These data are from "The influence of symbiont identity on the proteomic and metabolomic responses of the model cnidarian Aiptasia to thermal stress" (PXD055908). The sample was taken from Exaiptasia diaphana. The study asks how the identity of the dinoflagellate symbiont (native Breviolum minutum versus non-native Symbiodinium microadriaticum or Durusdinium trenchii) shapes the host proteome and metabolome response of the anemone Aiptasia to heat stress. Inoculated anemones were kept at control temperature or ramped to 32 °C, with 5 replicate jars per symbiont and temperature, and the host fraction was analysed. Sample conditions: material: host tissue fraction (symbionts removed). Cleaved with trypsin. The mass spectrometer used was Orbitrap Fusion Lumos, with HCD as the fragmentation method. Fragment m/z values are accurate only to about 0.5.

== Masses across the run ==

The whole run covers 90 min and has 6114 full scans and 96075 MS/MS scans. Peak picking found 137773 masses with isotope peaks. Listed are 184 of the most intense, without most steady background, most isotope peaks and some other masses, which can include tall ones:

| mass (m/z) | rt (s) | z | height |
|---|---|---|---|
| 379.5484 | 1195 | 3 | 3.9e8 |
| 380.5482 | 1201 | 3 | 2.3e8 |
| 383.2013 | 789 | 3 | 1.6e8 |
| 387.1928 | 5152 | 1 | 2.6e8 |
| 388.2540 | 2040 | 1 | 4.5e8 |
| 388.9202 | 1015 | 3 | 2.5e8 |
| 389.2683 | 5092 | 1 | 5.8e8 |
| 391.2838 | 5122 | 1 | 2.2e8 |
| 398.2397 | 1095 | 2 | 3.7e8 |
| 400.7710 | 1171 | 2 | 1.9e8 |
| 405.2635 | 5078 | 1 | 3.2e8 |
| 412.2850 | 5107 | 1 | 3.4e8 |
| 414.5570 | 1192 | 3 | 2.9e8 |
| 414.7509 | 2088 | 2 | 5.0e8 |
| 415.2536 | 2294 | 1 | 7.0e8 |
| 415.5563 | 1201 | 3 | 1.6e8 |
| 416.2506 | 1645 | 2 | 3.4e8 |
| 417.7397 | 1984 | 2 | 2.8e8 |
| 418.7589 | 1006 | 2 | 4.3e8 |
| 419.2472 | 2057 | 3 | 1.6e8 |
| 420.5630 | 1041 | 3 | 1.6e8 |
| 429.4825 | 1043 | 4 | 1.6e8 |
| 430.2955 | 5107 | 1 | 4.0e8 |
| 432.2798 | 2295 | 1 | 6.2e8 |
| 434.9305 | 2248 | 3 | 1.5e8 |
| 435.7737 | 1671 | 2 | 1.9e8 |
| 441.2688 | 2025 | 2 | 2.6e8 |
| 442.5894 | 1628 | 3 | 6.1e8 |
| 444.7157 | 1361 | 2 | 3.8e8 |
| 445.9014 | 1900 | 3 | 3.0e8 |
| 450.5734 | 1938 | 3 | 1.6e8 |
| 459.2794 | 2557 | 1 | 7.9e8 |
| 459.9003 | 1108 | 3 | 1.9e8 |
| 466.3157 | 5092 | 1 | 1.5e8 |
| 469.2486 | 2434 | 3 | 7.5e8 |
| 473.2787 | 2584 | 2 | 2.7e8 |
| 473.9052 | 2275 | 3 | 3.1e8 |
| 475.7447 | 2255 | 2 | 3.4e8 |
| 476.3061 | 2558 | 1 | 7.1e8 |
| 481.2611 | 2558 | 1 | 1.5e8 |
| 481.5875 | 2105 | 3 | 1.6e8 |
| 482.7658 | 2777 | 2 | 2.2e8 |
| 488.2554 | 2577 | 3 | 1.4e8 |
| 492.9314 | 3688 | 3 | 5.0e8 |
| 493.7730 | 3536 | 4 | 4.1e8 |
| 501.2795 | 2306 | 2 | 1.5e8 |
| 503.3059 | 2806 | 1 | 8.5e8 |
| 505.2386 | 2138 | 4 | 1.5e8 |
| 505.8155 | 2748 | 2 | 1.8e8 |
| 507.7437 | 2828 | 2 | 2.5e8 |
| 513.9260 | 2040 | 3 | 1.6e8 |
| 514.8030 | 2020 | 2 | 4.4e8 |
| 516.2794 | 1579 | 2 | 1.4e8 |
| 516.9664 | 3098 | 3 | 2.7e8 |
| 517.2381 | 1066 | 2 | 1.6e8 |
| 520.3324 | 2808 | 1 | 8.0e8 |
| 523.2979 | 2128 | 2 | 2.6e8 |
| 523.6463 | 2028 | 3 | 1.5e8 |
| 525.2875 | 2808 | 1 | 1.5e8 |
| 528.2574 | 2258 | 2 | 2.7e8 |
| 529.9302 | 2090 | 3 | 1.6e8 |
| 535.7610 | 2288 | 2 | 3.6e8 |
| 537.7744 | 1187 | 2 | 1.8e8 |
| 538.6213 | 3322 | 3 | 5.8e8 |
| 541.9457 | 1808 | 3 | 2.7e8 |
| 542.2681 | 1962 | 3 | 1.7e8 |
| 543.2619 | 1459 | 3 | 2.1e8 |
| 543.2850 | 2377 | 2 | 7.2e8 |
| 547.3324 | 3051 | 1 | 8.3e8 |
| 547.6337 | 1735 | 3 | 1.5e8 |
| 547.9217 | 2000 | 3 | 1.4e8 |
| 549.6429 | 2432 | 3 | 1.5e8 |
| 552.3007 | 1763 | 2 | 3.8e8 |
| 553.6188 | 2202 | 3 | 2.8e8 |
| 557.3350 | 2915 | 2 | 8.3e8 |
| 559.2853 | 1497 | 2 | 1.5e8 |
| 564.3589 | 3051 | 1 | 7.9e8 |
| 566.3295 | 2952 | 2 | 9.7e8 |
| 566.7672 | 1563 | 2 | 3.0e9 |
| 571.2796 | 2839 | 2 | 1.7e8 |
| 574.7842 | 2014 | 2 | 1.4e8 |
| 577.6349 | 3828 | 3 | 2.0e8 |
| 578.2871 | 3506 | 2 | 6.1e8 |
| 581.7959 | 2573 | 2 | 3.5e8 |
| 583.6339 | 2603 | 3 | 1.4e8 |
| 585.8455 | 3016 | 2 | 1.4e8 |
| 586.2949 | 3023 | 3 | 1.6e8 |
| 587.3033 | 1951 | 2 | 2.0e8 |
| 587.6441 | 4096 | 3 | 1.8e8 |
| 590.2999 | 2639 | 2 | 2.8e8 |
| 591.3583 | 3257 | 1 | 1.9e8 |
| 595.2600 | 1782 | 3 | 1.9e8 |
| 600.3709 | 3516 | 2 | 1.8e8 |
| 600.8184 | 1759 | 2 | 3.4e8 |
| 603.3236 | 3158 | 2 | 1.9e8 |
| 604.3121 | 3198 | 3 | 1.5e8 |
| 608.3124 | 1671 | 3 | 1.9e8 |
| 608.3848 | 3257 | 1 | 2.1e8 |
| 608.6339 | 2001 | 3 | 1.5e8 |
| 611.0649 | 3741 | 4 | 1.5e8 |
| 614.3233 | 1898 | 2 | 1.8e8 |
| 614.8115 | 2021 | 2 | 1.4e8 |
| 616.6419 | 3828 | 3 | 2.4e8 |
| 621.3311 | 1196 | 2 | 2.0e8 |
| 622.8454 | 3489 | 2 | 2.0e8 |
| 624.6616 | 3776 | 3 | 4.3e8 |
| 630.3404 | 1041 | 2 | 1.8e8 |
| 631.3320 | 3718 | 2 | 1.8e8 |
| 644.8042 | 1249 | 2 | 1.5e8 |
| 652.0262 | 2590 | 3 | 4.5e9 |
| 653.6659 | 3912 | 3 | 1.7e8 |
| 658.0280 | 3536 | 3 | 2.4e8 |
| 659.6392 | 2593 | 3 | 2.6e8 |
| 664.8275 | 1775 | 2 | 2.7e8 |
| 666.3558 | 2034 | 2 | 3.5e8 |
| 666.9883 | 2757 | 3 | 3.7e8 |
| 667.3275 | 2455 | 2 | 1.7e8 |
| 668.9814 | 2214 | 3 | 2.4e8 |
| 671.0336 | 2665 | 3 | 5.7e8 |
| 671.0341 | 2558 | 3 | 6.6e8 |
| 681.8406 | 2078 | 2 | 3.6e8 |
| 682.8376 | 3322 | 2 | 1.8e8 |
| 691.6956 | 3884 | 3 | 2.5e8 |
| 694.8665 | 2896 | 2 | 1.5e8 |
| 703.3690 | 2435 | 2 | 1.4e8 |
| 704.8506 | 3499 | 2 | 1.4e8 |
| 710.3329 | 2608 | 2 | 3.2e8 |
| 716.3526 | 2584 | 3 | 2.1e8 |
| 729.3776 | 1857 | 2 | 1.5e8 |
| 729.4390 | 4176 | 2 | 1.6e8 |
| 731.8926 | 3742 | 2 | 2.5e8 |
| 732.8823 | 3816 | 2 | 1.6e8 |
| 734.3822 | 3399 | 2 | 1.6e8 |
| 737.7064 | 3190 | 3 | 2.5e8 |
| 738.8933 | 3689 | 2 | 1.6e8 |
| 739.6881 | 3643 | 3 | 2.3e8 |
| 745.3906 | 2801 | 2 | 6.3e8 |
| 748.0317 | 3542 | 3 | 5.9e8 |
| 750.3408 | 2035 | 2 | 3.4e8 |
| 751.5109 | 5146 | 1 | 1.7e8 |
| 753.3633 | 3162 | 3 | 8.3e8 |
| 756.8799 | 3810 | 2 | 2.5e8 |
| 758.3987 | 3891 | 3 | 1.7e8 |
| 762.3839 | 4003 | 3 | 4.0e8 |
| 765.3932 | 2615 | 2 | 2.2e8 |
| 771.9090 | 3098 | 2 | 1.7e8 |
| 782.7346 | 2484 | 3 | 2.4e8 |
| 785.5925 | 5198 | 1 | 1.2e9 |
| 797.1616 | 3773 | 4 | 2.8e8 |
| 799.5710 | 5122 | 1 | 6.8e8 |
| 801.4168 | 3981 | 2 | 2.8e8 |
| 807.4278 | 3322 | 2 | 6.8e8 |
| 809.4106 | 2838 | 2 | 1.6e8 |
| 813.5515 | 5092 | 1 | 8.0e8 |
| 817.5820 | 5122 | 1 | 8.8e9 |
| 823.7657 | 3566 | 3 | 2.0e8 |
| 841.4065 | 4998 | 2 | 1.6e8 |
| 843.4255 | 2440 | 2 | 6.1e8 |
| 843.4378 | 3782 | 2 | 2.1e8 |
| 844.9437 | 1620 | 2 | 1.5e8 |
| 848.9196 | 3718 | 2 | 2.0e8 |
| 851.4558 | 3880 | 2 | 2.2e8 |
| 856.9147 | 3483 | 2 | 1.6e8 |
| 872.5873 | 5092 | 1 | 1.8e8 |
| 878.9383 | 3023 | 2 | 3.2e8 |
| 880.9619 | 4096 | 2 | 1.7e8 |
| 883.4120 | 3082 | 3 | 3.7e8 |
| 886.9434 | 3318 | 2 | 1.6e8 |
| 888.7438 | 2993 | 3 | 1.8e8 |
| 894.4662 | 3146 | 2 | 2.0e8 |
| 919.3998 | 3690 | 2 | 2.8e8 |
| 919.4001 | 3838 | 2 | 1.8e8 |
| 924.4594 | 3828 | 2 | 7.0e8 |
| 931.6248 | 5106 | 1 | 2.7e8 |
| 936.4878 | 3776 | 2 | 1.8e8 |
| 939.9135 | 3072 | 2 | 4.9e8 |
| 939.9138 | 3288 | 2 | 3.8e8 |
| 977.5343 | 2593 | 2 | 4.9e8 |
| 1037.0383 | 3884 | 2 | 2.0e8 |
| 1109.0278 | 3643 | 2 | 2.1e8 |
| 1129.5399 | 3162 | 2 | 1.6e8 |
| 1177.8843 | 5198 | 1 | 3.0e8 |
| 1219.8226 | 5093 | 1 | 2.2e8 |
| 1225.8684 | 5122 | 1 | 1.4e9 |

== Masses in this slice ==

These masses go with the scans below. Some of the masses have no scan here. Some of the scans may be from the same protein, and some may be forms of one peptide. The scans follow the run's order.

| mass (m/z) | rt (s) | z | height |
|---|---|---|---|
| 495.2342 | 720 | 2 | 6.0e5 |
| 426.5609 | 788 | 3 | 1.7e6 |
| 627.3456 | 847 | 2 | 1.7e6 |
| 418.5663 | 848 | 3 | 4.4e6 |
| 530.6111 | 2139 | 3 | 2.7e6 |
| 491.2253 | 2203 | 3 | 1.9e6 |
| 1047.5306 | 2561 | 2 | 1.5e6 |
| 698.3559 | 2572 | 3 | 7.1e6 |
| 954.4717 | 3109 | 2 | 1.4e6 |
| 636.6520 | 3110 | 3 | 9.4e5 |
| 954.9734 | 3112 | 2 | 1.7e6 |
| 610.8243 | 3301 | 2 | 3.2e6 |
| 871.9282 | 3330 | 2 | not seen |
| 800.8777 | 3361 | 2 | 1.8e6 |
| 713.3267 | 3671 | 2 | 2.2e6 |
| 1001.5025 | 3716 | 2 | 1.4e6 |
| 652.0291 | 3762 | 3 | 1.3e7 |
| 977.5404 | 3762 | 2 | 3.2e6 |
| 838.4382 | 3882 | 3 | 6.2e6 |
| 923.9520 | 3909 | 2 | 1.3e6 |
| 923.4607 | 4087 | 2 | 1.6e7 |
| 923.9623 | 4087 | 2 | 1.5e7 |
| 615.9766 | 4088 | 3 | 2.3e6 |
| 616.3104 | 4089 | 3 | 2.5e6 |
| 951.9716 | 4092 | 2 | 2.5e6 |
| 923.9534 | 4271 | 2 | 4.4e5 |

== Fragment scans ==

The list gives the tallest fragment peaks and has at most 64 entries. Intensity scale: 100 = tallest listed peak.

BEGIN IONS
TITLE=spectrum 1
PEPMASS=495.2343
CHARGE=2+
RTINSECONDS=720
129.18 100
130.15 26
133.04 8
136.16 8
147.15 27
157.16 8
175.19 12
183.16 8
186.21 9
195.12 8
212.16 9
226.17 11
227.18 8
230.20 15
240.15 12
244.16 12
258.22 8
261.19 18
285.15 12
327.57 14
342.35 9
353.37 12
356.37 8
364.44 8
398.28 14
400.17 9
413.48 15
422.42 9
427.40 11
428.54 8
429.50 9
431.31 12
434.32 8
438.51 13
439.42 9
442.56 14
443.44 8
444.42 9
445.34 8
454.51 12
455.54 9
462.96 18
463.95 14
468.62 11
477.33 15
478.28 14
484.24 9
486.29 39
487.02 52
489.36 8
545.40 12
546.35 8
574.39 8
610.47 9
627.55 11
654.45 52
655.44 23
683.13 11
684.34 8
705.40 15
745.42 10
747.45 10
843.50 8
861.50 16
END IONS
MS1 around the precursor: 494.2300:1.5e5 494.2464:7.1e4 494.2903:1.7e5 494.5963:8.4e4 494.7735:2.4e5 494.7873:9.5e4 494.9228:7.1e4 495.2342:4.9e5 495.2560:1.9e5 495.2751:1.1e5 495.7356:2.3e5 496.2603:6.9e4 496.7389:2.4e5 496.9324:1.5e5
Possible peptides:
1) QGVC(cam)FHNK (99%)
Source protein: EGF-like domain-containing protein (A0A913XUV1)
Annotation:
y1 147.15
y2 261.19
y3 398.28
y4 545.40
y5 705.40
y5 2+ 353.37
y7 861.50
y7 2+ 431.31
b2 186.21
b3 285.15
y1-H2O 129.18
y2-NH3 244.16
b5-H2O 574.39
b6-H2O 2+ 356.37
b7 or y7-H2O 843.50
precursor-H2O 2+ 486.29

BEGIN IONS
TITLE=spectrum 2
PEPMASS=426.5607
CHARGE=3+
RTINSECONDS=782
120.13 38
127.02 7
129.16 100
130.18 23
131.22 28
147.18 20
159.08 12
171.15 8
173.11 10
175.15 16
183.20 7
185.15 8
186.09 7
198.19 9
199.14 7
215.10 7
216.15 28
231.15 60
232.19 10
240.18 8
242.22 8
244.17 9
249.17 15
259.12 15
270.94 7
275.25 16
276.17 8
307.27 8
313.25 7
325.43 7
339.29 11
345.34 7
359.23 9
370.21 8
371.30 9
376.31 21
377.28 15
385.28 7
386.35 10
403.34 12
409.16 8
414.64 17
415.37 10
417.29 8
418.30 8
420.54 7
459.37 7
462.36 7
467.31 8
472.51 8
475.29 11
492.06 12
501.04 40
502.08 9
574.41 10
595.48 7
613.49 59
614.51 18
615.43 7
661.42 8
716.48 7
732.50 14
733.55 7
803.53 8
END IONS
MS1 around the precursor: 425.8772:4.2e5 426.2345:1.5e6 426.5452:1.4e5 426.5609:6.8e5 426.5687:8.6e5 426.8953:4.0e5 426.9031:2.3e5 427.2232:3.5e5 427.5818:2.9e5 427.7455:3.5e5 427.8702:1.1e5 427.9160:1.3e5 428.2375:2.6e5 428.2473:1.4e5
Possible peptides: unknown

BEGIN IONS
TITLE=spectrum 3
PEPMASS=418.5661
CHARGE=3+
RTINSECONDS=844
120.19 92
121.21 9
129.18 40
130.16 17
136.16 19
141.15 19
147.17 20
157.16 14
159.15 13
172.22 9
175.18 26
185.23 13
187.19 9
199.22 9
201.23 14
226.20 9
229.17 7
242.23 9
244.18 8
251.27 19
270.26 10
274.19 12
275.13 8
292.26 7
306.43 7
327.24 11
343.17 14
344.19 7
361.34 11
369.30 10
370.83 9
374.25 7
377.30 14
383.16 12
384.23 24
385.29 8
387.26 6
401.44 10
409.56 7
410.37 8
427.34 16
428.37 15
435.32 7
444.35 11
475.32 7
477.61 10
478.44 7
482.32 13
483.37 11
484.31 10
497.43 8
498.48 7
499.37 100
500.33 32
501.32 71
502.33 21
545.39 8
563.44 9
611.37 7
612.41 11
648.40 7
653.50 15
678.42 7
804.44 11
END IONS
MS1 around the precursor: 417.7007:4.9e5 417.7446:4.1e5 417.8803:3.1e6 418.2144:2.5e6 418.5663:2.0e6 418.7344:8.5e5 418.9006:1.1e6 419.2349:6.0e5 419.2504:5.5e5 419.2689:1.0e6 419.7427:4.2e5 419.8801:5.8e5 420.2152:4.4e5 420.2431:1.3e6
Possible peptides:
1) ADLVDKHGASIK (90%)
Source protein: Hemicentin-1-like (A0A913YN33)
Annotation:
y1 147.17
y5 475.32
y6 612.41
y7 2+ 370.83
b2 187.19
y1-H2O 129.18
y2-H2O 242.23
a2 159.15

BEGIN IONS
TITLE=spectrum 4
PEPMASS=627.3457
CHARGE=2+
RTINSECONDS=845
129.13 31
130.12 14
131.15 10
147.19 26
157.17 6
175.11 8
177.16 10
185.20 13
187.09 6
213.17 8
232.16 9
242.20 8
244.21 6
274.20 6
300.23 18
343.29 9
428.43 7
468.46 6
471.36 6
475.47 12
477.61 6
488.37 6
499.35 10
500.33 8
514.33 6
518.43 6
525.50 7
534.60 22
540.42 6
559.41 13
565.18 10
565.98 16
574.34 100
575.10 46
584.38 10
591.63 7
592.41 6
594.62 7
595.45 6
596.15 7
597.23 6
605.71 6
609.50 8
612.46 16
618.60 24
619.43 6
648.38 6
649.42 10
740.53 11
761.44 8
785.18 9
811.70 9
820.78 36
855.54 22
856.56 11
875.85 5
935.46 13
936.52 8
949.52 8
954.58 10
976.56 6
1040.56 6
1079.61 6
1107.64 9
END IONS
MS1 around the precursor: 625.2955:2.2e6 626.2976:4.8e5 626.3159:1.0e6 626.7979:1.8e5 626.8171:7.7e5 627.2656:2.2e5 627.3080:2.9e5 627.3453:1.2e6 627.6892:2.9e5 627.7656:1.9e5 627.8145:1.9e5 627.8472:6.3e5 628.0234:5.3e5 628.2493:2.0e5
The same neutral mass as scan 3, in a different charge state and at about the same time. Recurring here: scan 3's b2, y1, y5 and y6.
Possible peptides:
1) ADLVDKHGASIK (99%)
Source protein: Hemicentin-1-like (A0A913YN33)
Annotation:
y1 147.19
y5 475.47
y6 612.46
y7 740.53
y8 855.54
y8 2+ 428.43
y9 954.58
y10 2+ 534.60
b2 187.09
b3 300.23
b5 514.33
b11 1107.64
y1-H2O 129.13
y2-H2O 242.20
b7-H2O 761.44
b10-H2O 976.56
a11 1079.61
precursor-H2O 2+ 618.60
y8 isotope 856.56

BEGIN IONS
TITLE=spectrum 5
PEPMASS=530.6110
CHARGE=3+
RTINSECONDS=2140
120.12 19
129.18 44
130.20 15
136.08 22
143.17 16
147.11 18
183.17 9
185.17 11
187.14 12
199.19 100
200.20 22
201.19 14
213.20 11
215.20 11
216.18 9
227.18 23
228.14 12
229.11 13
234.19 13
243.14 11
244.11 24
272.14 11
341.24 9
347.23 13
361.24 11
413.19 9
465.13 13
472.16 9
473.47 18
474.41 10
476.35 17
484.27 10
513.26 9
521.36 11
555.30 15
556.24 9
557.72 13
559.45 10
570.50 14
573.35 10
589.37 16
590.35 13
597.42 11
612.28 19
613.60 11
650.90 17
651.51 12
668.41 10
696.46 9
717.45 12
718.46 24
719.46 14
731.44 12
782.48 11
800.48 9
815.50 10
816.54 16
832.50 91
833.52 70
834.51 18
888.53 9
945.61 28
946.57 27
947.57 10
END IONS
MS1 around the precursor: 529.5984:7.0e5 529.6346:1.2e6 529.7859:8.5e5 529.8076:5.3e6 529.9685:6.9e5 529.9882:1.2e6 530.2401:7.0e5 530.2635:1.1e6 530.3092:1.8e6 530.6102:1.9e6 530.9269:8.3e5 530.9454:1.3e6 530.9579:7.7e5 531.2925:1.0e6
Possible peptides:
1) EC(cam)GEGEKLQLVLSK (90%)
Source protein: Hemicentin-1-like (A0A913YN33)
Annotation:
y1 147.11
y2 234.19
y5 559.45
y7 800.48
y8 2+ 465.13
y12 2+ 650.90
y1-H2O 129.18
b2-H2O 272.14
y3 or b3 347.23

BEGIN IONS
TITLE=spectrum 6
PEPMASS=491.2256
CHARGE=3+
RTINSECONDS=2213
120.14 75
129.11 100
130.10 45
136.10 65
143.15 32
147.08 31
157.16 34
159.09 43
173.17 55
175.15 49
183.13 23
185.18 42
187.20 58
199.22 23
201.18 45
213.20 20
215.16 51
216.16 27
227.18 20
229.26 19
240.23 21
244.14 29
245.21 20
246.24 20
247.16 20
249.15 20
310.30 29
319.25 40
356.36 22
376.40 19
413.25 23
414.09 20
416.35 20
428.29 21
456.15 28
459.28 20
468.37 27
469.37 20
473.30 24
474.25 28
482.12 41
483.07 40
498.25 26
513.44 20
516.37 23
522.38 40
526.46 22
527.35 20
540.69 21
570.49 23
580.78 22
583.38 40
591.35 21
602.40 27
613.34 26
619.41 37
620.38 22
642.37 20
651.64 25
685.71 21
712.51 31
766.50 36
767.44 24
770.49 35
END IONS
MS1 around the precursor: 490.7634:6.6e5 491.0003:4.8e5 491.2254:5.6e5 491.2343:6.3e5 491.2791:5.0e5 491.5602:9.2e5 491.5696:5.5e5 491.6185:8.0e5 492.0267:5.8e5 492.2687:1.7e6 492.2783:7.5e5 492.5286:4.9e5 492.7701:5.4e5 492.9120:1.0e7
Possible peptides: unknown

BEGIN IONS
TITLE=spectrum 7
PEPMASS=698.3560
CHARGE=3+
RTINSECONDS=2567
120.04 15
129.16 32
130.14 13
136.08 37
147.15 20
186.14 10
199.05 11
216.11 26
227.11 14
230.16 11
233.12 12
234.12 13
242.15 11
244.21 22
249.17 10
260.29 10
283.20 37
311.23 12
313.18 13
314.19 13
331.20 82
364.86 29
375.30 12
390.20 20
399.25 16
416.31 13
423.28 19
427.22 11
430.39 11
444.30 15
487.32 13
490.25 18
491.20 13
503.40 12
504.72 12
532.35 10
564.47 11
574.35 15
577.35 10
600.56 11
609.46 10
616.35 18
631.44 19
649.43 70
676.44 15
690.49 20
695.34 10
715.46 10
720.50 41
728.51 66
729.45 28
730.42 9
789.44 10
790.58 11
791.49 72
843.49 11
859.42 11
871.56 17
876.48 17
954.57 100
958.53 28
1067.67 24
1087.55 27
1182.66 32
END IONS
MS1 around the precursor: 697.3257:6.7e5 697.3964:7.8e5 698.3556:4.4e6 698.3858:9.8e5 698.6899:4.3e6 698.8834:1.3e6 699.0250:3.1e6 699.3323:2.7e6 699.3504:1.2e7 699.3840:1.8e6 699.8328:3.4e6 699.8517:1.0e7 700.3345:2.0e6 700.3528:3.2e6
Possible peptides:
1) GKVDYILSPYNDPGSGPVSK (95%)
2) GKVDYILSPYNDPGSGVPSK (5%)
The peaks leave doubt about the order of one residue pair.
Source protein: Hemicentin-1-like (A0A913YN33)
Annotation (first sequence):
y1 147.15
y2 234.12
y4 430.39
y5 487.32
y5 2+ 244.21
y6 574.35
y7 631.44
y8 728.51
y8 2+ 364.86
y9 843.49
y12 2+ 609.46
y18 2+ 954.57
b2 186.14
b6 676.44
b7 789.44
b8 876.48
y1-H2O 129.16
b8-NH3 859.42
y2-H2O or y4 2+ 216.11
imm. Y 136.08
y8 isotope 729.45

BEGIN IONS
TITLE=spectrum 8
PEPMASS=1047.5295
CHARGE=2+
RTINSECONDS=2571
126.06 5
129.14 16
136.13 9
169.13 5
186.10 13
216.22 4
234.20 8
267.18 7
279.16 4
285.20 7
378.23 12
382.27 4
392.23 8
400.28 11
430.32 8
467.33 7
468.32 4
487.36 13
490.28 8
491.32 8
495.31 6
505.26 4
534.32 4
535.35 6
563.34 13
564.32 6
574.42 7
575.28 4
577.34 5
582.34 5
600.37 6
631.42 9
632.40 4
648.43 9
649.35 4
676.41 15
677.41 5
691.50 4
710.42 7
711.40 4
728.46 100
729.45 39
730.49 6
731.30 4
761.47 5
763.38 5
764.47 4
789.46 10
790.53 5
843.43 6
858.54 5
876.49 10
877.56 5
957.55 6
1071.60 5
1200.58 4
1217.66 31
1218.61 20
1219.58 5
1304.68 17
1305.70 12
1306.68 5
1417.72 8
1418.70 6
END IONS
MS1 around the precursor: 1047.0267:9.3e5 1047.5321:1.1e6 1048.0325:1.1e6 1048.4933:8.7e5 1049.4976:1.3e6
Possible peptides:
1) GKVDYILSPYNDPGSGPVSK picked at isotope +1 (99%)
Source protein: Hemicentin-1-like (A0A913YN33)
Annotation:
y2 234.20
y4 430.32
y5 487.36
y6 574.42
y7 631.42
y8 728.46
y9 843.43
y10 957.55
y12 1217.66
y13 1304.68
y14 1417.72
b2 186.10
b3 285.20
b4 400.28
b5 563.34
b6 676.41
b7 789.46
b8 876.49
y1-H2O 129.14
y2-H2O 216.22
y8-H2O 710.42
y12-NH3 1200.58
y12-H2O 2+ 600.37
b2-NH3 169.13
b3-H2O 267.18
b4-H2O 382.27
b8-H2O 858.54
a5 535.35
a6 648.43
a7 761.47
imm. Y 136.13
b5 isotope 564.32
y7 isotope 632.40
b6 isotope 677.41
y8 isotope 729.45
b7 isotope 790.53
b8 isotope 877.56
y12 isotope 1218.61
y13 isotope 1305.70
y14 isotope 1418.70

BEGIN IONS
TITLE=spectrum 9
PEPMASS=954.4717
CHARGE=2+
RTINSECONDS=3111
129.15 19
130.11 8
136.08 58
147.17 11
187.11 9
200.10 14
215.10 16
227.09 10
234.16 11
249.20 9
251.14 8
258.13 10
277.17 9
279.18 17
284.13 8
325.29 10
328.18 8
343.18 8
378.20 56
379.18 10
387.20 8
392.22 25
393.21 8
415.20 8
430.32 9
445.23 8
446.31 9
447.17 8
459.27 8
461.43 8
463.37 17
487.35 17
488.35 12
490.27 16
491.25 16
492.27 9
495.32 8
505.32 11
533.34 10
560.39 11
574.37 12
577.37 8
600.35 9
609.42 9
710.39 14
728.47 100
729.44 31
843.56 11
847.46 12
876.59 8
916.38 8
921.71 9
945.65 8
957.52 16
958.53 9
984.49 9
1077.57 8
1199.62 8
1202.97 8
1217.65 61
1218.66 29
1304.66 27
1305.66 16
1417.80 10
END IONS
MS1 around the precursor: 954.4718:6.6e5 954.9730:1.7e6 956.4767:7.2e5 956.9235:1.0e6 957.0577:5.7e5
Relative to scan 7, this peptide measures about 185.12 Da lighter. The peaks in common include that scan's y1, y2, y4, y5, y6, y8, y9 and y12 2+. Moved by the same mass: that scan's b6 to 491.25 (b4 here).
Possible peptides:
1) VDYILSPYNDPGSGPVSK (99%)
Source protein: Hemicentin-1-like (A0A913YN33)
Annotation:
y1 147.17
y2 234.16
y4 430.32
y5 487.35
y6 574.37
y8 728.47
y9 843.56
y10 957.52
y12 1217.65
y12 2+ 609.42
y13 1304.66
y14 1417.80
y16 2+ 847.46
b2 215.10
b3 378.20
b4 491.25
y1-H2O 129.15
y8-H2O 710.39
y12-H2O 1199.62
a2 187.11
a4 463.37
precursor-H2O 2+ 945.65
imm. Y 136.08
b3 isotope 379.18
y8 isotope 729.44
y10 isotope 958.53
y12 isotope 1218.66
y13 isotope 1305.66

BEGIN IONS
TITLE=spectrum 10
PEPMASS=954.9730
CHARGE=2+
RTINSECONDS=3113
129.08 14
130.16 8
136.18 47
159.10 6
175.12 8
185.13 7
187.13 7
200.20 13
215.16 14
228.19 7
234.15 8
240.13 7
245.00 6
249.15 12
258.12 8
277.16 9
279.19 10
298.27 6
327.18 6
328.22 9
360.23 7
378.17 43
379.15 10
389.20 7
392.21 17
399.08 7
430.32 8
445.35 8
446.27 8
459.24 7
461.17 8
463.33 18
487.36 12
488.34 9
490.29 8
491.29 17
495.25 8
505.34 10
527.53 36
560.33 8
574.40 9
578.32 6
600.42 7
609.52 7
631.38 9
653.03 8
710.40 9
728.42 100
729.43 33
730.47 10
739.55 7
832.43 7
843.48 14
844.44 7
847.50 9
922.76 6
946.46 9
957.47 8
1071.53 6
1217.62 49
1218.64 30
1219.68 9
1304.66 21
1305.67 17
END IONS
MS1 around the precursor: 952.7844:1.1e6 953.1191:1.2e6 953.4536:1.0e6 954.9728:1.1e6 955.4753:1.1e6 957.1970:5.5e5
Possible peptides:
1) VDYILSPYNDPGSGPVSK picked at isotope +1 (99%)
Source protein: Hemicentin-1-like (A0A913YN33)
Annotation:
y2 234.15
y4 430.32
y5 487.36
y6 574.40
y7 631.38
y8 728.42
y9 843.48
y10 957.47
y12 1217.62
y12 2+ 609.52
y13 1304.66
y13 2+ 653.03
y16 2+ 847.50
b2 215.16
b3 378.17
b4 491.29
y1-H2O 129.08
y8-H2O 710.40
y12-H2O 2+ 600.42
b3-H2O 360.23
a2 187.13
a4 463.33
precursor-NH3 2+ 946.46
imm. Y 136.18
b3 isotope 379.15
y8 isotope 729.43
y9 isotope 844.44
y12 isotope 1218.64
y13 isotope 1305.67

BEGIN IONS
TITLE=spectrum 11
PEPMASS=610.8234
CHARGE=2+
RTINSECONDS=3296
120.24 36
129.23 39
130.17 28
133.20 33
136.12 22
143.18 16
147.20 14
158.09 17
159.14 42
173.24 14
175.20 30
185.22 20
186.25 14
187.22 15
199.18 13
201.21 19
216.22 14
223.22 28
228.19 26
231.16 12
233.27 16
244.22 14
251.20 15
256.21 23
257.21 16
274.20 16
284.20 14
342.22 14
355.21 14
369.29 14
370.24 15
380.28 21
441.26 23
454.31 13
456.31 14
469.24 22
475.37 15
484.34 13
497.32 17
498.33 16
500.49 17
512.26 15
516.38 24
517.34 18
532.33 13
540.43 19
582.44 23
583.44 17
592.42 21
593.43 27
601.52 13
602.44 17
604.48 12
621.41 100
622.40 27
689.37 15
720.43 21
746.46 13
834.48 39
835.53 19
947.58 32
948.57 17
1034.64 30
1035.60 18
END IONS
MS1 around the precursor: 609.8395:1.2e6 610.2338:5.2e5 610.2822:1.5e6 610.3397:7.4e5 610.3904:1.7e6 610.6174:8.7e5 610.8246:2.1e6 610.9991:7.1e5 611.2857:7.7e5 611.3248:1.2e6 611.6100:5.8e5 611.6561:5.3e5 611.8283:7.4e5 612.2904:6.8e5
Possible peptides:
1) WSLNVPSYVR (95%)
Source protein: Hemicentin-1-like (A0A913YN33)
Annotation:
y1 175.20
y5 621.41
y6 720.43
y7 834.48
y8 947.58
y9 1034.64
b3-H2O 369.29
b4-NH3 484.34
b5-H2O 582.44
b2-H2O or y2-H2O 256.21
b2 or y2 274.20
imm. Y 136.12
y5 isotope 622.40
y7 isotope 835.53
y8 isotope 948.57
y9 isotope 1035.60

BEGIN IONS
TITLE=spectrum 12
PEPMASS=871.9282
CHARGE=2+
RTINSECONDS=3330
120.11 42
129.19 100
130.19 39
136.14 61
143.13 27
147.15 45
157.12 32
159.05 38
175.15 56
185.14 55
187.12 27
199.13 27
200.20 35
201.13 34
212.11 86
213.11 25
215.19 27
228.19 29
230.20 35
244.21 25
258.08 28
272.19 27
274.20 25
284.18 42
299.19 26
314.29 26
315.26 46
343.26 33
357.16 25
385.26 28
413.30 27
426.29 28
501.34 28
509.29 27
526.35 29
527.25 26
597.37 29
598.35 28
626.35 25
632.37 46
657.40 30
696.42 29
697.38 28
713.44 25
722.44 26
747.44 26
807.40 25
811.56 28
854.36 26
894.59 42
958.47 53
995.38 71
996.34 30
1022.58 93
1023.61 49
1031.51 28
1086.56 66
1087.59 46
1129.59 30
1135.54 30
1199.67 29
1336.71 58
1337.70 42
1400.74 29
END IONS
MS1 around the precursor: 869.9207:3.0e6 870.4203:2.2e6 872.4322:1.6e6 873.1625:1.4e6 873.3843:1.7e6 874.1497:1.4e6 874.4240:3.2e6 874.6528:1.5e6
Possible peptides:
1) ASAISNIQFDQM(ox)FVR (99%)
Source protein: Hemicentin-1-like (A0A913YN33)
Annotation:
y1 175.15
y2 274.20
y5 696.42
y6 811.56
y7 958.47
y8 1086.56
y9 1199.67
y11 1400.74
b2 159.05
b3 230.20
b4 343.26
b7 657.40
y1-H2O 157.12
b3-H2O 212.11
b6-H2O 526.35
a4 315.26
imm. F 120.11
y8 isotope 1087.59

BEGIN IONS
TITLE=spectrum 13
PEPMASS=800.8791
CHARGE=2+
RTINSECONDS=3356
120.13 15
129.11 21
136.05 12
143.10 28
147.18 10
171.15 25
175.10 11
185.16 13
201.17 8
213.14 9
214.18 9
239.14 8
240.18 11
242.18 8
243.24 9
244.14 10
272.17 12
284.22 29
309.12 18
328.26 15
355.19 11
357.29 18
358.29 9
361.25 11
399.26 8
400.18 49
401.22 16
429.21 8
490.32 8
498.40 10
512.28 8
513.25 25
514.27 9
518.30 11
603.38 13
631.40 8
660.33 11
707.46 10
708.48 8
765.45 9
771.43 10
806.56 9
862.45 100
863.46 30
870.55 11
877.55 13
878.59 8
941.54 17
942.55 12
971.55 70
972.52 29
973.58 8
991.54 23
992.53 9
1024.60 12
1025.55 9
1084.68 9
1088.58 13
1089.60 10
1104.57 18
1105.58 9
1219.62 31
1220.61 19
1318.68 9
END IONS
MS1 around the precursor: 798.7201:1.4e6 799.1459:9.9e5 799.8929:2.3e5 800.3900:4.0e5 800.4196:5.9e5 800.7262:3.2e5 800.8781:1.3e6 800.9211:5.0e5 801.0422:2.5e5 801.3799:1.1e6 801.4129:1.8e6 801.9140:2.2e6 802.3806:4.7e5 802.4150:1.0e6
Possible peptides:
1) (pyro)-QC(cam)QLFAVSM(ox)KFDK (90%)
Source protein: EGF-like domain-containing protein (A0A913XUV1)
Annotation:
y1 147.18
y6 771.43
y7 870.55
y8 941.54
y9 1088.58
b2 272.17
b3 400.18
b4 513.25
b5 660.33
y1-H2O 129.11
a2 or y2-H2O 244.14
imm. F 120.13
b3 isotope 401.22
b4 isotope 514.27
y8 isotope 942.55
y9 isotope 1089.60

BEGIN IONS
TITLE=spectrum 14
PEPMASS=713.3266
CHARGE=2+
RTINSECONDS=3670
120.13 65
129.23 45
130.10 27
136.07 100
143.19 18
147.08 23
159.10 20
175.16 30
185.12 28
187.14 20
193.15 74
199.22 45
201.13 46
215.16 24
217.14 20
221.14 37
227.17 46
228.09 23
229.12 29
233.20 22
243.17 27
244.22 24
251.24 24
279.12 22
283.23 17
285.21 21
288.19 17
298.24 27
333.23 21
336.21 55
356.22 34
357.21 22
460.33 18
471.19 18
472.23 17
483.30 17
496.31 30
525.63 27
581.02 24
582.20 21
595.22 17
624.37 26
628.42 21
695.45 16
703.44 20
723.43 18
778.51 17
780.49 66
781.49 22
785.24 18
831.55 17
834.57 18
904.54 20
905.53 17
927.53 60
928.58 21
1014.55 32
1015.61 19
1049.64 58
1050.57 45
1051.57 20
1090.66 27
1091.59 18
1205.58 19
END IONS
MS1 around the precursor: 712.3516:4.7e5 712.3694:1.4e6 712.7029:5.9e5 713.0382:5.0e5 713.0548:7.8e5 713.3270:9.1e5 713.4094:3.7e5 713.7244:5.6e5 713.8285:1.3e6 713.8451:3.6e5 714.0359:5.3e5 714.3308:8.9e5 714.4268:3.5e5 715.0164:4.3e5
Possible peptides:
1) GYDYFGVQYWK (99%)
Source protein: Hemicentin-1-like (A0A913YN33)
Annotation:
y1 147.08
y2 333.23
y3 496.31
y4 624.37
y5 723.43
y6 780.49
y7 927.53
y8 1090.66
y9 1205.58
b2 221.14
b3 336.21
b6 703.44
y1-H2O 129.23
a2 193.15
a4 471.19
imm. F 120.13
imm. Y 136.07
imm. W 159.10
y6 isotope 781.49
y7 isotope 928.58
y8 isotope 1091.59

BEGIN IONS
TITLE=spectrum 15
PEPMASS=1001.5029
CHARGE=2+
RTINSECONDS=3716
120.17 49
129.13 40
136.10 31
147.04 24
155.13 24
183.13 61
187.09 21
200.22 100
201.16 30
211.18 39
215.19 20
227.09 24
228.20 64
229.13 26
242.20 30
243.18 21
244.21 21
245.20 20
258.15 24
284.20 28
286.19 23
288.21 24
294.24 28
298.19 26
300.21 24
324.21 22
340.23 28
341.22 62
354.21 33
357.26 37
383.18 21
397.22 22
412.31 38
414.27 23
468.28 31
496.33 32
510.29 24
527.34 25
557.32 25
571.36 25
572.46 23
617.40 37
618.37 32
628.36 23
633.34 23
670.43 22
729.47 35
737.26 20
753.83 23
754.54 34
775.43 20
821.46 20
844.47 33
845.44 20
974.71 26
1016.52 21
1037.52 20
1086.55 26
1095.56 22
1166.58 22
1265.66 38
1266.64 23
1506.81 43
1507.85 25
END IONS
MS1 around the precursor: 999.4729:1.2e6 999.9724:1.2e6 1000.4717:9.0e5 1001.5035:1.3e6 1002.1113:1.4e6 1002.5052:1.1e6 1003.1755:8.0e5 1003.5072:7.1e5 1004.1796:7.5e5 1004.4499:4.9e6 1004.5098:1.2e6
Possible peptides:
1) VGEPLPGSPMYVFTDAPPK (99%)
Source protein: Hemicentin-1-like (A0A913YN33)
Annotation:
y1 147.04
y2 244.21
y3 341.22
y4 412.31
y5 527.34
y6 628.36
y7 775.43
y9 1037.52
y11 1265.66
y14 1506.81
y14 2+ 753.83
b3 286.19
b4 383.18
b5 496.33
y2-NH3 227.09
y3-NH3 324.21
a2 129.13
a3 258.15
a5 468.28
y5-NH3 or y9-H2O 2+ 510.29
y11 2+ or b7-NH3 633.34
imm. F 120.17
imm. Y 136.10
y11 isotope 1266.64
y14 isotope 1507.85

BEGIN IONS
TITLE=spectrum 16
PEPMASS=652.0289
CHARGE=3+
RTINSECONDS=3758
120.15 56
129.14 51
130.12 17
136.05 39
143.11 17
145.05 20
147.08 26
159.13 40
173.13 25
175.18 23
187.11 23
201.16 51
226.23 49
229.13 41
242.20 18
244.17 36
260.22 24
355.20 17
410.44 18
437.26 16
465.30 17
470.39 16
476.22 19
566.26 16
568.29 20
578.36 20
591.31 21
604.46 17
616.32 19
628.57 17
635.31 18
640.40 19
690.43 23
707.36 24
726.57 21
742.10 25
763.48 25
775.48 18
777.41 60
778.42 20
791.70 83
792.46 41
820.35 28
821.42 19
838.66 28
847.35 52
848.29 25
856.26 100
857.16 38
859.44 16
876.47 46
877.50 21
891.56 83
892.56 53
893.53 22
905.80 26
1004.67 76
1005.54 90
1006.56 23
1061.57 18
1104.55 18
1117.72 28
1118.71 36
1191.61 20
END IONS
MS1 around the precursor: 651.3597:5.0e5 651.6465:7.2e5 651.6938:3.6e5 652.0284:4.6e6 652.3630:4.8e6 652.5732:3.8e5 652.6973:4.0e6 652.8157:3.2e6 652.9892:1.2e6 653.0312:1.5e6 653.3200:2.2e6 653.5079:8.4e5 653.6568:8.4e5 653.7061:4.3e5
Possible peptides:
1) GSVEVNNHLIGALYQVIK (99%)
Source protein: Hemicentin-1-like (A0A913YN33)
Annotation:
y1 147.08
y2 260.22
y6 763.48
y8 891.56
y9 1004.67
y10 1117.72
y13 2+ 742.10
y14 2+ 791.70
y15 2+ 856.26
y16 2+ 905.80
b2 145.05
b3 244.17
b9 2+ 476.22
b12 1191.61
y1-H2O 129.14
y2-H2O 242.20
b4-H2O 355.20
b6-H2O 568.29
b8-NH3 820.35
imm. Y 136.05
b8-NH3 isotope 821.42
y8 isotope 892.56

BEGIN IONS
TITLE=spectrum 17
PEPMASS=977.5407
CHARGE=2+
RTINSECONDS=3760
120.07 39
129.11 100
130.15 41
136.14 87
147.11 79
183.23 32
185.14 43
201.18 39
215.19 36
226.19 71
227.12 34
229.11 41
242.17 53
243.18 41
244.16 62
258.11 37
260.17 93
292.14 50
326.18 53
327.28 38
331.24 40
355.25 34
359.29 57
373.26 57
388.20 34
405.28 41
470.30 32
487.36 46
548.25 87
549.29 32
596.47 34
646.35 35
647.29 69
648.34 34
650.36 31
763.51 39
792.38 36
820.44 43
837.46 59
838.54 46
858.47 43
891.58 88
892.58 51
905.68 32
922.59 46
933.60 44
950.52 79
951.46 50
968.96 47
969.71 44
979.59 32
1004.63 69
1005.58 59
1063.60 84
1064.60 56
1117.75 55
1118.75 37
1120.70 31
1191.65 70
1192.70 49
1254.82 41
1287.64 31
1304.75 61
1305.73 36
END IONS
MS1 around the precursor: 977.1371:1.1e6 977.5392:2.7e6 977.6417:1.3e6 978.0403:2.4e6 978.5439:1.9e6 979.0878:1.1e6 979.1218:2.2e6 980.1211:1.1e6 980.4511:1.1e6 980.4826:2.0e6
The same neutral mass as scan 16, in a different charge state and at about the same time. Recurring here: that scan's b12, y1, y2, y6, y8, y9, y10 and y16 2+.
Possible peptides:
1) GSVEVNNHLIGALYQVIK (99%)
Source protein: Hemicentin-1-like (A0A913YN33)
Annotation:
y1 147.11
y2 260.17
y3 359.29
y4 487.36
y5 650.36
y6 763.51
y8 891.58
y9 1004.63
y10 1117.75
y11 1254.82
y16 2+ 905.68
b3 244.16
b4 373.26
b8 837.46
b9 950.52
b10 1063.60
b11 1120.70
b12 1191.65
b13 1304.75
y1-H2O 129.11
b3-H2O 226.19
b4-H2O 355.25
b8-NH3 820.44
precursor-H2O 2+ 968.96
imm. Y 136.14
y8 isotope 892.58
b9 isotope 951.46
b10 isotope 1064.60
y10 isotope 1118.75
b12 isotope 1192.70
b13 isotope 1305.73

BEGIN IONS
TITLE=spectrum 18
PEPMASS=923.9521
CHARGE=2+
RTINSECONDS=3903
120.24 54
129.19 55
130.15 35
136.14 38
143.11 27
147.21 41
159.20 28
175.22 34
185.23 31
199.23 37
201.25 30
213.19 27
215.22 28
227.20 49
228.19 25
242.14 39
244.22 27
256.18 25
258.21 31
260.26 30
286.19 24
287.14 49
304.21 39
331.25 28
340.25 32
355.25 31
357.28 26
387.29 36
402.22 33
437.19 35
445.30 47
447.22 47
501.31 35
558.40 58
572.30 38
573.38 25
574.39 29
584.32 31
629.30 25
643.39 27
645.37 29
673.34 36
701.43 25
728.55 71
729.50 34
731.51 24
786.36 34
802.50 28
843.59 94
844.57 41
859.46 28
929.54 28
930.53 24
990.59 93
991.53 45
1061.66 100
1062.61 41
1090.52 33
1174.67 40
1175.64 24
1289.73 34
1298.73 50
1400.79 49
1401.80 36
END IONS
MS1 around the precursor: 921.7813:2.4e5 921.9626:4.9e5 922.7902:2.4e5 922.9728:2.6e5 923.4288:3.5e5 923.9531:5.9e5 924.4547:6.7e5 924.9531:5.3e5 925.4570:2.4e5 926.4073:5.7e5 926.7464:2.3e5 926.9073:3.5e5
Possible peptides:
1) GGGDC(cam)PELAFN(deam)GIINAIK (99%)
Source protein: Hemicentin-1-like (A0A913YN33)
Annotation:
y1 147.21
y2 260.26
y3 331.25
y4 445.30
y5 558.40
y7 728.55
y8 843.59
y9 990.59
y10 1061.66
y11 1174.67
y13 1400.79
b4 287.14
b5 447.22
b7 673.34
b8 786.36
b13 1289.73
y1-H2O 129.19
y2-H2O 242.14
y12-H2O 2+ 643.39
a7 645.37
imm. F 120.24
y7 isotope 729.50
y8 isotope 844.57
y9 isotope 991.53
y10 isotope 1062.61
y11 isotope 1175.64
y13 isotope 1401.80

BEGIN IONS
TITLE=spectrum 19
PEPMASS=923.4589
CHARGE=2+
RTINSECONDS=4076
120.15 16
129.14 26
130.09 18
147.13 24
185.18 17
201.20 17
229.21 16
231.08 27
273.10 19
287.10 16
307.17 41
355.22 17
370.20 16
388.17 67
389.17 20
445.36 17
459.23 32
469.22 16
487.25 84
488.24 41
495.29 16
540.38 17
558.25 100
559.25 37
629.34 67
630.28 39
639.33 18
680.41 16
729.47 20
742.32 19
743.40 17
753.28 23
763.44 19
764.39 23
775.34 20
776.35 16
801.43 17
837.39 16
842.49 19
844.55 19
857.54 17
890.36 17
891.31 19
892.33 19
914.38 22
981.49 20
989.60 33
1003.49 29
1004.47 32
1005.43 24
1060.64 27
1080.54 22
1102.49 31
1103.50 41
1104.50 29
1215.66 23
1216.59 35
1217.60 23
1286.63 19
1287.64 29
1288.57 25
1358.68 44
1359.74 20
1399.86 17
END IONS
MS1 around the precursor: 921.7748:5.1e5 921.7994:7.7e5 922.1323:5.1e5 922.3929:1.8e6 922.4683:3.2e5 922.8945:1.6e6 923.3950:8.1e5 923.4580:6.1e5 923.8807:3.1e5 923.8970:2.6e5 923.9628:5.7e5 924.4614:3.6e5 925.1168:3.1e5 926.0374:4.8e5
Relative to scan 18, this peptide measures about 0.99 Da lighter. Recurring here: that scan's b4, y1, y4 and y5.
Possible peptides:
1) GGGDC(cam)PELAFNGIINAIK (85%)
Source protein: Hemicentin-1-like (A0A913YN33)
Annotation:
y1 147.13
y4 445.36
y5 558.25
y8 842.49
y9 989.60
y9 2+ 495.29
y10 1060.64
y13 1399.86
b4 287.10
b10 1004.47
y1-H2O 129.14
y5-H2O 540.38
precursor-H2O 2+ 914.38
imm. F 120.15
y5 isotope 559.25
b10 isotope 1005.43

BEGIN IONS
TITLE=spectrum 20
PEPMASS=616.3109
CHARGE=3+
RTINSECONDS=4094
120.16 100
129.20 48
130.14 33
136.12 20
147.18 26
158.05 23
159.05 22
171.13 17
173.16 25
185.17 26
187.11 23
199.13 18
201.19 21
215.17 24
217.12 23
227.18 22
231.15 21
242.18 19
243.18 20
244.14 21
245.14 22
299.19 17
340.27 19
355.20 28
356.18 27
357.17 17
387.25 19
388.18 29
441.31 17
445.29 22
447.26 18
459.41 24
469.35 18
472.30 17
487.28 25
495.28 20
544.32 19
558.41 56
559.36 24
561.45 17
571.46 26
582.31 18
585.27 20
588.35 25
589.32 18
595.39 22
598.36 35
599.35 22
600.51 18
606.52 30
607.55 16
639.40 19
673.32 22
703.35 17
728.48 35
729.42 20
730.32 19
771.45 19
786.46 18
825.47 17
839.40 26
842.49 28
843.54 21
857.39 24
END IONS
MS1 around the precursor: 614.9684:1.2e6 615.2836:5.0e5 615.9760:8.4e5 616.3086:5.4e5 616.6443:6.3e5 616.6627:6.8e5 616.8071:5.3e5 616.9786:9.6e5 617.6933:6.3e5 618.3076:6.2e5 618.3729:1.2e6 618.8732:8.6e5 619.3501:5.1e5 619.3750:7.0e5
Possible peptides:
1) GGGDC(cam)PELAFNGIINAIK picked at isotope +1 (99%)
Source protein: Hemicentin-1-like (A0A913YN33)
Annotation:
y1 147.18
y4 445.29
y5 558.41
y7 728.48
y8 842.49
y9 2+ 495.28
b5 447.26
b7 673.32
b9 857.39
b12 2+ 588.35
y1-H2O 129.20
y2-H2O 242.18
y2-NH3 243.18
y8-NH3 825.47
b9-H2O 839.40
imm. F 120.16
y5 isotope 559.36
y7 isotope 729.42

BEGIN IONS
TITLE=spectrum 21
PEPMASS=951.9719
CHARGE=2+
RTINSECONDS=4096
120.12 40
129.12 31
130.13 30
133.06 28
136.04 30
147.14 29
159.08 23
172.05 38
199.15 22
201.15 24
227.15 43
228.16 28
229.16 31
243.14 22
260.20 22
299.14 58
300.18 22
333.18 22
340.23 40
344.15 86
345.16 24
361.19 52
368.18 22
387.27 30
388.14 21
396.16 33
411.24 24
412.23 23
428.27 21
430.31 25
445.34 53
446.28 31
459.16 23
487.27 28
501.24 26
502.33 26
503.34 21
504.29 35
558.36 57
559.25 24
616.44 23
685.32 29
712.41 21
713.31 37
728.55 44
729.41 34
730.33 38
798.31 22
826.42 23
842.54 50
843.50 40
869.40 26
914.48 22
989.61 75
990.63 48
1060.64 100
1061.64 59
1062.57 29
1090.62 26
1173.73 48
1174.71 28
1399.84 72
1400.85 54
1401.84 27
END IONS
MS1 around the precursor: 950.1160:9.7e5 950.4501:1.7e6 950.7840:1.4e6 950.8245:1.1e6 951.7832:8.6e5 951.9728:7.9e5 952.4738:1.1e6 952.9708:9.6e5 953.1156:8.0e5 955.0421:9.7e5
Relative to scan 19, the neutral mass is about 57.03 Da heavier. The peaks in common include that scan's y1, y4, y5, y8, y9, y10 and y13. Moved by the same mass: scan 19's b4 to 344.15.
Possible peptides:
1) (cam)-GGGDC(cam)PELAFNGIINAIK (65%)
Source protein: Hemicentin-1-like (A0A913YN33), if the peptide is right
Annotation:
y1 147.14
y2 260.20
y4 445.34
y5 558.36
y7 728.55
y8 842.54
y9 989.61
y10 1060.64
y11 1173.73
y13 1399.84
b2 172.05
b3 229.16
b4 344.15
b5 504.29
b7 730.33
b9 914.48
y1-H2O 129.12
y2-NH3 243.14
y4-NH3 428.27
b7-H2O 712.41
a3 201.15
imm. F 120.12
y5 isotope 559.25
y9 isotope 990.63
y10 isotope 1061.64
y11 isotope 1174.71
y13 isotope 1400.85

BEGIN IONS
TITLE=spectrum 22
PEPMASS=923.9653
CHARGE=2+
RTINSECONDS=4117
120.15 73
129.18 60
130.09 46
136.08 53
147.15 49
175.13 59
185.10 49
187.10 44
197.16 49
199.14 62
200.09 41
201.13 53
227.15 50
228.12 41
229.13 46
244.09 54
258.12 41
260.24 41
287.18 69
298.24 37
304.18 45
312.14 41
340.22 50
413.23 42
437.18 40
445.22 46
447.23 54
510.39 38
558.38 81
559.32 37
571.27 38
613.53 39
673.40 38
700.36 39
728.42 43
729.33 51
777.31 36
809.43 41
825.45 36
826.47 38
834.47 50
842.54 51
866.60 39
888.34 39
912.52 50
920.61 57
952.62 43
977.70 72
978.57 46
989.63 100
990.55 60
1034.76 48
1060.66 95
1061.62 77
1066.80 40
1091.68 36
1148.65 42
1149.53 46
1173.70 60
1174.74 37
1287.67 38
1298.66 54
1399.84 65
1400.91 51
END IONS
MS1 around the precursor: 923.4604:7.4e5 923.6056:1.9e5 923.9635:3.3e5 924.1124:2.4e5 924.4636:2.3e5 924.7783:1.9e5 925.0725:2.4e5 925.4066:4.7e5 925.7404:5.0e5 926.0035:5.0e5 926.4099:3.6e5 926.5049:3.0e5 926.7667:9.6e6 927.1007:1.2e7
Possible peptides:
1) GGGDC(cam)PELAFNGIINAIK picked at isotope +1 (99%)
Source protein: Hemicentin-1-like (A0A913YN33)
Annotation:
y1 147.15
y2 260.24
y4 445.22
y5 558.38
y7 728.42
y8 842.54
y9 989.63
y10 1060.66
y11 1173.70
y13 1399.84
y16 2+ 866.60
b4 287.18
b5 447.23
b7 673.40
y1-H2O 129.18
imm. F 120.15
y5 isotope 559.32
y9 isotope 990.55
y10 isotope 1061.62
y11 isotope 1174.74
y13 isotope 1400.91

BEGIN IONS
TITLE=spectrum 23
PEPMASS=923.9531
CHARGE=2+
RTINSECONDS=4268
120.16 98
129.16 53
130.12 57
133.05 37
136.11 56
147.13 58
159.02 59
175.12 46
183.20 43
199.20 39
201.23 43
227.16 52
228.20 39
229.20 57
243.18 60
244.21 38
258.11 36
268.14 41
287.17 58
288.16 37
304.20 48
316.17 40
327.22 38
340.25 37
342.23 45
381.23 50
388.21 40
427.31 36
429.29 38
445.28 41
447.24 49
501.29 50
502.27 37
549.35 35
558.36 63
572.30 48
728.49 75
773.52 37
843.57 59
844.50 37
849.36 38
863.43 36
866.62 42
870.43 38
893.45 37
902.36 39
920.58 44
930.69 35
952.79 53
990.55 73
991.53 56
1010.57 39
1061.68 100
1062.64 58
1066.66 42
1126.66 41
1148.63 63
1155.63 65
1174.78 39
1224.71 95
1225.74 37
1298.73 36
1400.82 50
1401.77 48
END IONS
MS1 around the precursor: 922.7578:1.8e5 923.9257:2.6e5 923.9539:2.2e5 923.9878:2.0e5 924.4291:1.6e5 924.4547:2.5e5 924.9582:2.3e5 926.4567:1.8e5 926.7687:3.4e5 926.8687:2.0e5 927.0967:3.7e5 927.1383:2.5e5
Same precursor as scan 18, but 6 min later. The peaks in common include that scan's y4, y5, y7, y8, y9, y10, y11 and y13.
Possible peptides:
1) GGGDC(cam)PELAFN(deam)GIINAIK (99%)
Source protein: Hemicentin-1-like (A0A913YN33)
Annotation:
y1 147.13
y4 445.28
y5 558.36
y7 728.49
y8 843.57
y9 990.55
y10 1061.68
y11 1174.78
y13 1400.82
b4 287.17
b5 447.24
y1-H2O 129.16
y4-H2O 427.31
imm. F 120.16
y8 isotope 844.50
y9 isotope 991.53
y10 isotope 1062.64
y13 isotope 1401.77

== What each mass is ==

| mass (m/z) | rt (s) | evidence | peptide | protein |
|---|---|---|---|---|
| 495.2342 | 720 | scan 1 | QGVC(cam)FHNK | EGF-like domain-containing protein (A0A913XUV1) |
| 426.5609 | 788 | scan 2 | unknown | - |
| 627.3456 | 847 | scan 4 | ADLVDKHGASIK | Hemicentin-1-like (A0A913YN33) |
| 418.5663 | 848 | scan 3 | ADLVDKHGASIK | Hemicentin-1-like (A0A913YN33) |
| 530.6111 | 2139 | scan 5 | EC(cam)GEGEKLQLVLSK | Hemicentin-1-like (A0A913YN33) |
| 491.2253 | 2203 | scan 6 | unknown | - |
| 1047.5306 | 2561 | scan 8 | GKVDYILSPYNDPGSGPVSK picked at isotope +1 | Hemicentin-1-like (A0A913YN33) |
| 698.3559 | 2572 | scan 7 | GKVDYILSPYNDPGSGPVSK | Hemicentin-1-like (A0A913YN33) |
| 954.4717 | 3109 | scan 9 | VDYILSPYNDPGSGPVSK | Hemicentin-1-like (A0A913YN33) |
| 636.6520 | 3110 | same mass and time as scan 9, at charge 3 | VDYILSPYNDPGSGPVSK | Hemicentin-1-like (A0A913YN33) |
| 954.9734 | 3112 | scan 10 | VDYILSPYNDPGSGPVSK picked at isotope +1 | Hemicentin-1-like (A0A913YN33) |
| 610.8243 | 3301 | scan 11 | WSLNVPSYVR | Hemicentin-1-like (A0A913YN33) |
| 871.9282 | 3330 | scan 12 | ASAISNIQFDQM(ox)FVR | Hemicentin-1-like (A0A913YN33) |
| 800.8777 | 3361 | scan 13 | (pyro)-QC(cam)QLFAVSM(ox)KFDK | EGF-like domain-containing protein (A0A913XUV1) |
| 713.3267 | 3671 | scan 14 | GYDYFGVQYWK | Hemicentin-1-like (A0A913YN33) |
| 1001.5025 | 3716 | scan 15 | VGEPLPGSPMYVFTDAPPK | Hemicentin-1-like (A0A913YN33) |
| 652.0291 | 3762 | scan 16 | GSVEVNNHLIGALYQVIK | Hemicentin-1-like (A0A913YN33) |
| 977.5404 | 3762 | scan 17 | GSVEVNNHLIGALYQVIK | Hemicentin-1-like (A0A913YN33) |
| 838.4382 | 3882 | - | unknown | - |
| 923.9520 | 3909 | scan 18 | GGGDC(cam)PELAFN(deam)GIINAIK | Hemicentin-1-like (A0A913YN33) |
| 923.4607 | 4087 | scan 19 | GGGDC(cam)PELAFNGIINAIK | Hemicentin-1-like (A0A913YN33) |
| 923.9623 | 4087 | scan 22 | GGGDC(cam)PELAFNGIINAIK picked at isotope +1 | Hemicentin-1-like (A0A913YN33) |
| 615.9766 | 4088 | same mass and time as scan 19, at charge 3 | GGGDC(cam)PELAFNGIINAIK | Hemicentin-1-like (A0A913YN33) |
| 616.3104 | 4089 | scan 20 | GGGDC(cam)PELAFNGIINAIK picked at isotope +1 | Hemicentin-1-like (A0A913YN33) |
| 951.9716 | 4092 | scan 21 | (cam)-GGGDC(cam)PELAFNGIINAIK (uncertain) | Hemicentin-1-like (A0A913YN33), if the peptide is right |
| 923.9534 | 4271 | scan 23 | GGGDC(cam)PELAFN(deam)GIINAIK | Hemicentin-1-like (A0A913YN33) |

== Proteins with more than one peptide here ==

- Scans 1 and 13: 2 peptides of EGF-like domain-containing protein (A0A913XUV1). These scans cover residues 91-98 and 240-252 of its 297 residues.
- Scans 3, 4, 5, 7, 8, 9, 10, 11, 12, 14, 15, 16, 17, 18, 19, 20, 22 and 23: 10 peptides of Hemicentin-1-like (A0A913YN33). These scans cover residues 61-71, 122-135, 355-372, 484-503, 523-559, 717-726, 734-748 and 787-798 of its 947 residues. Scan 21 may belong here too.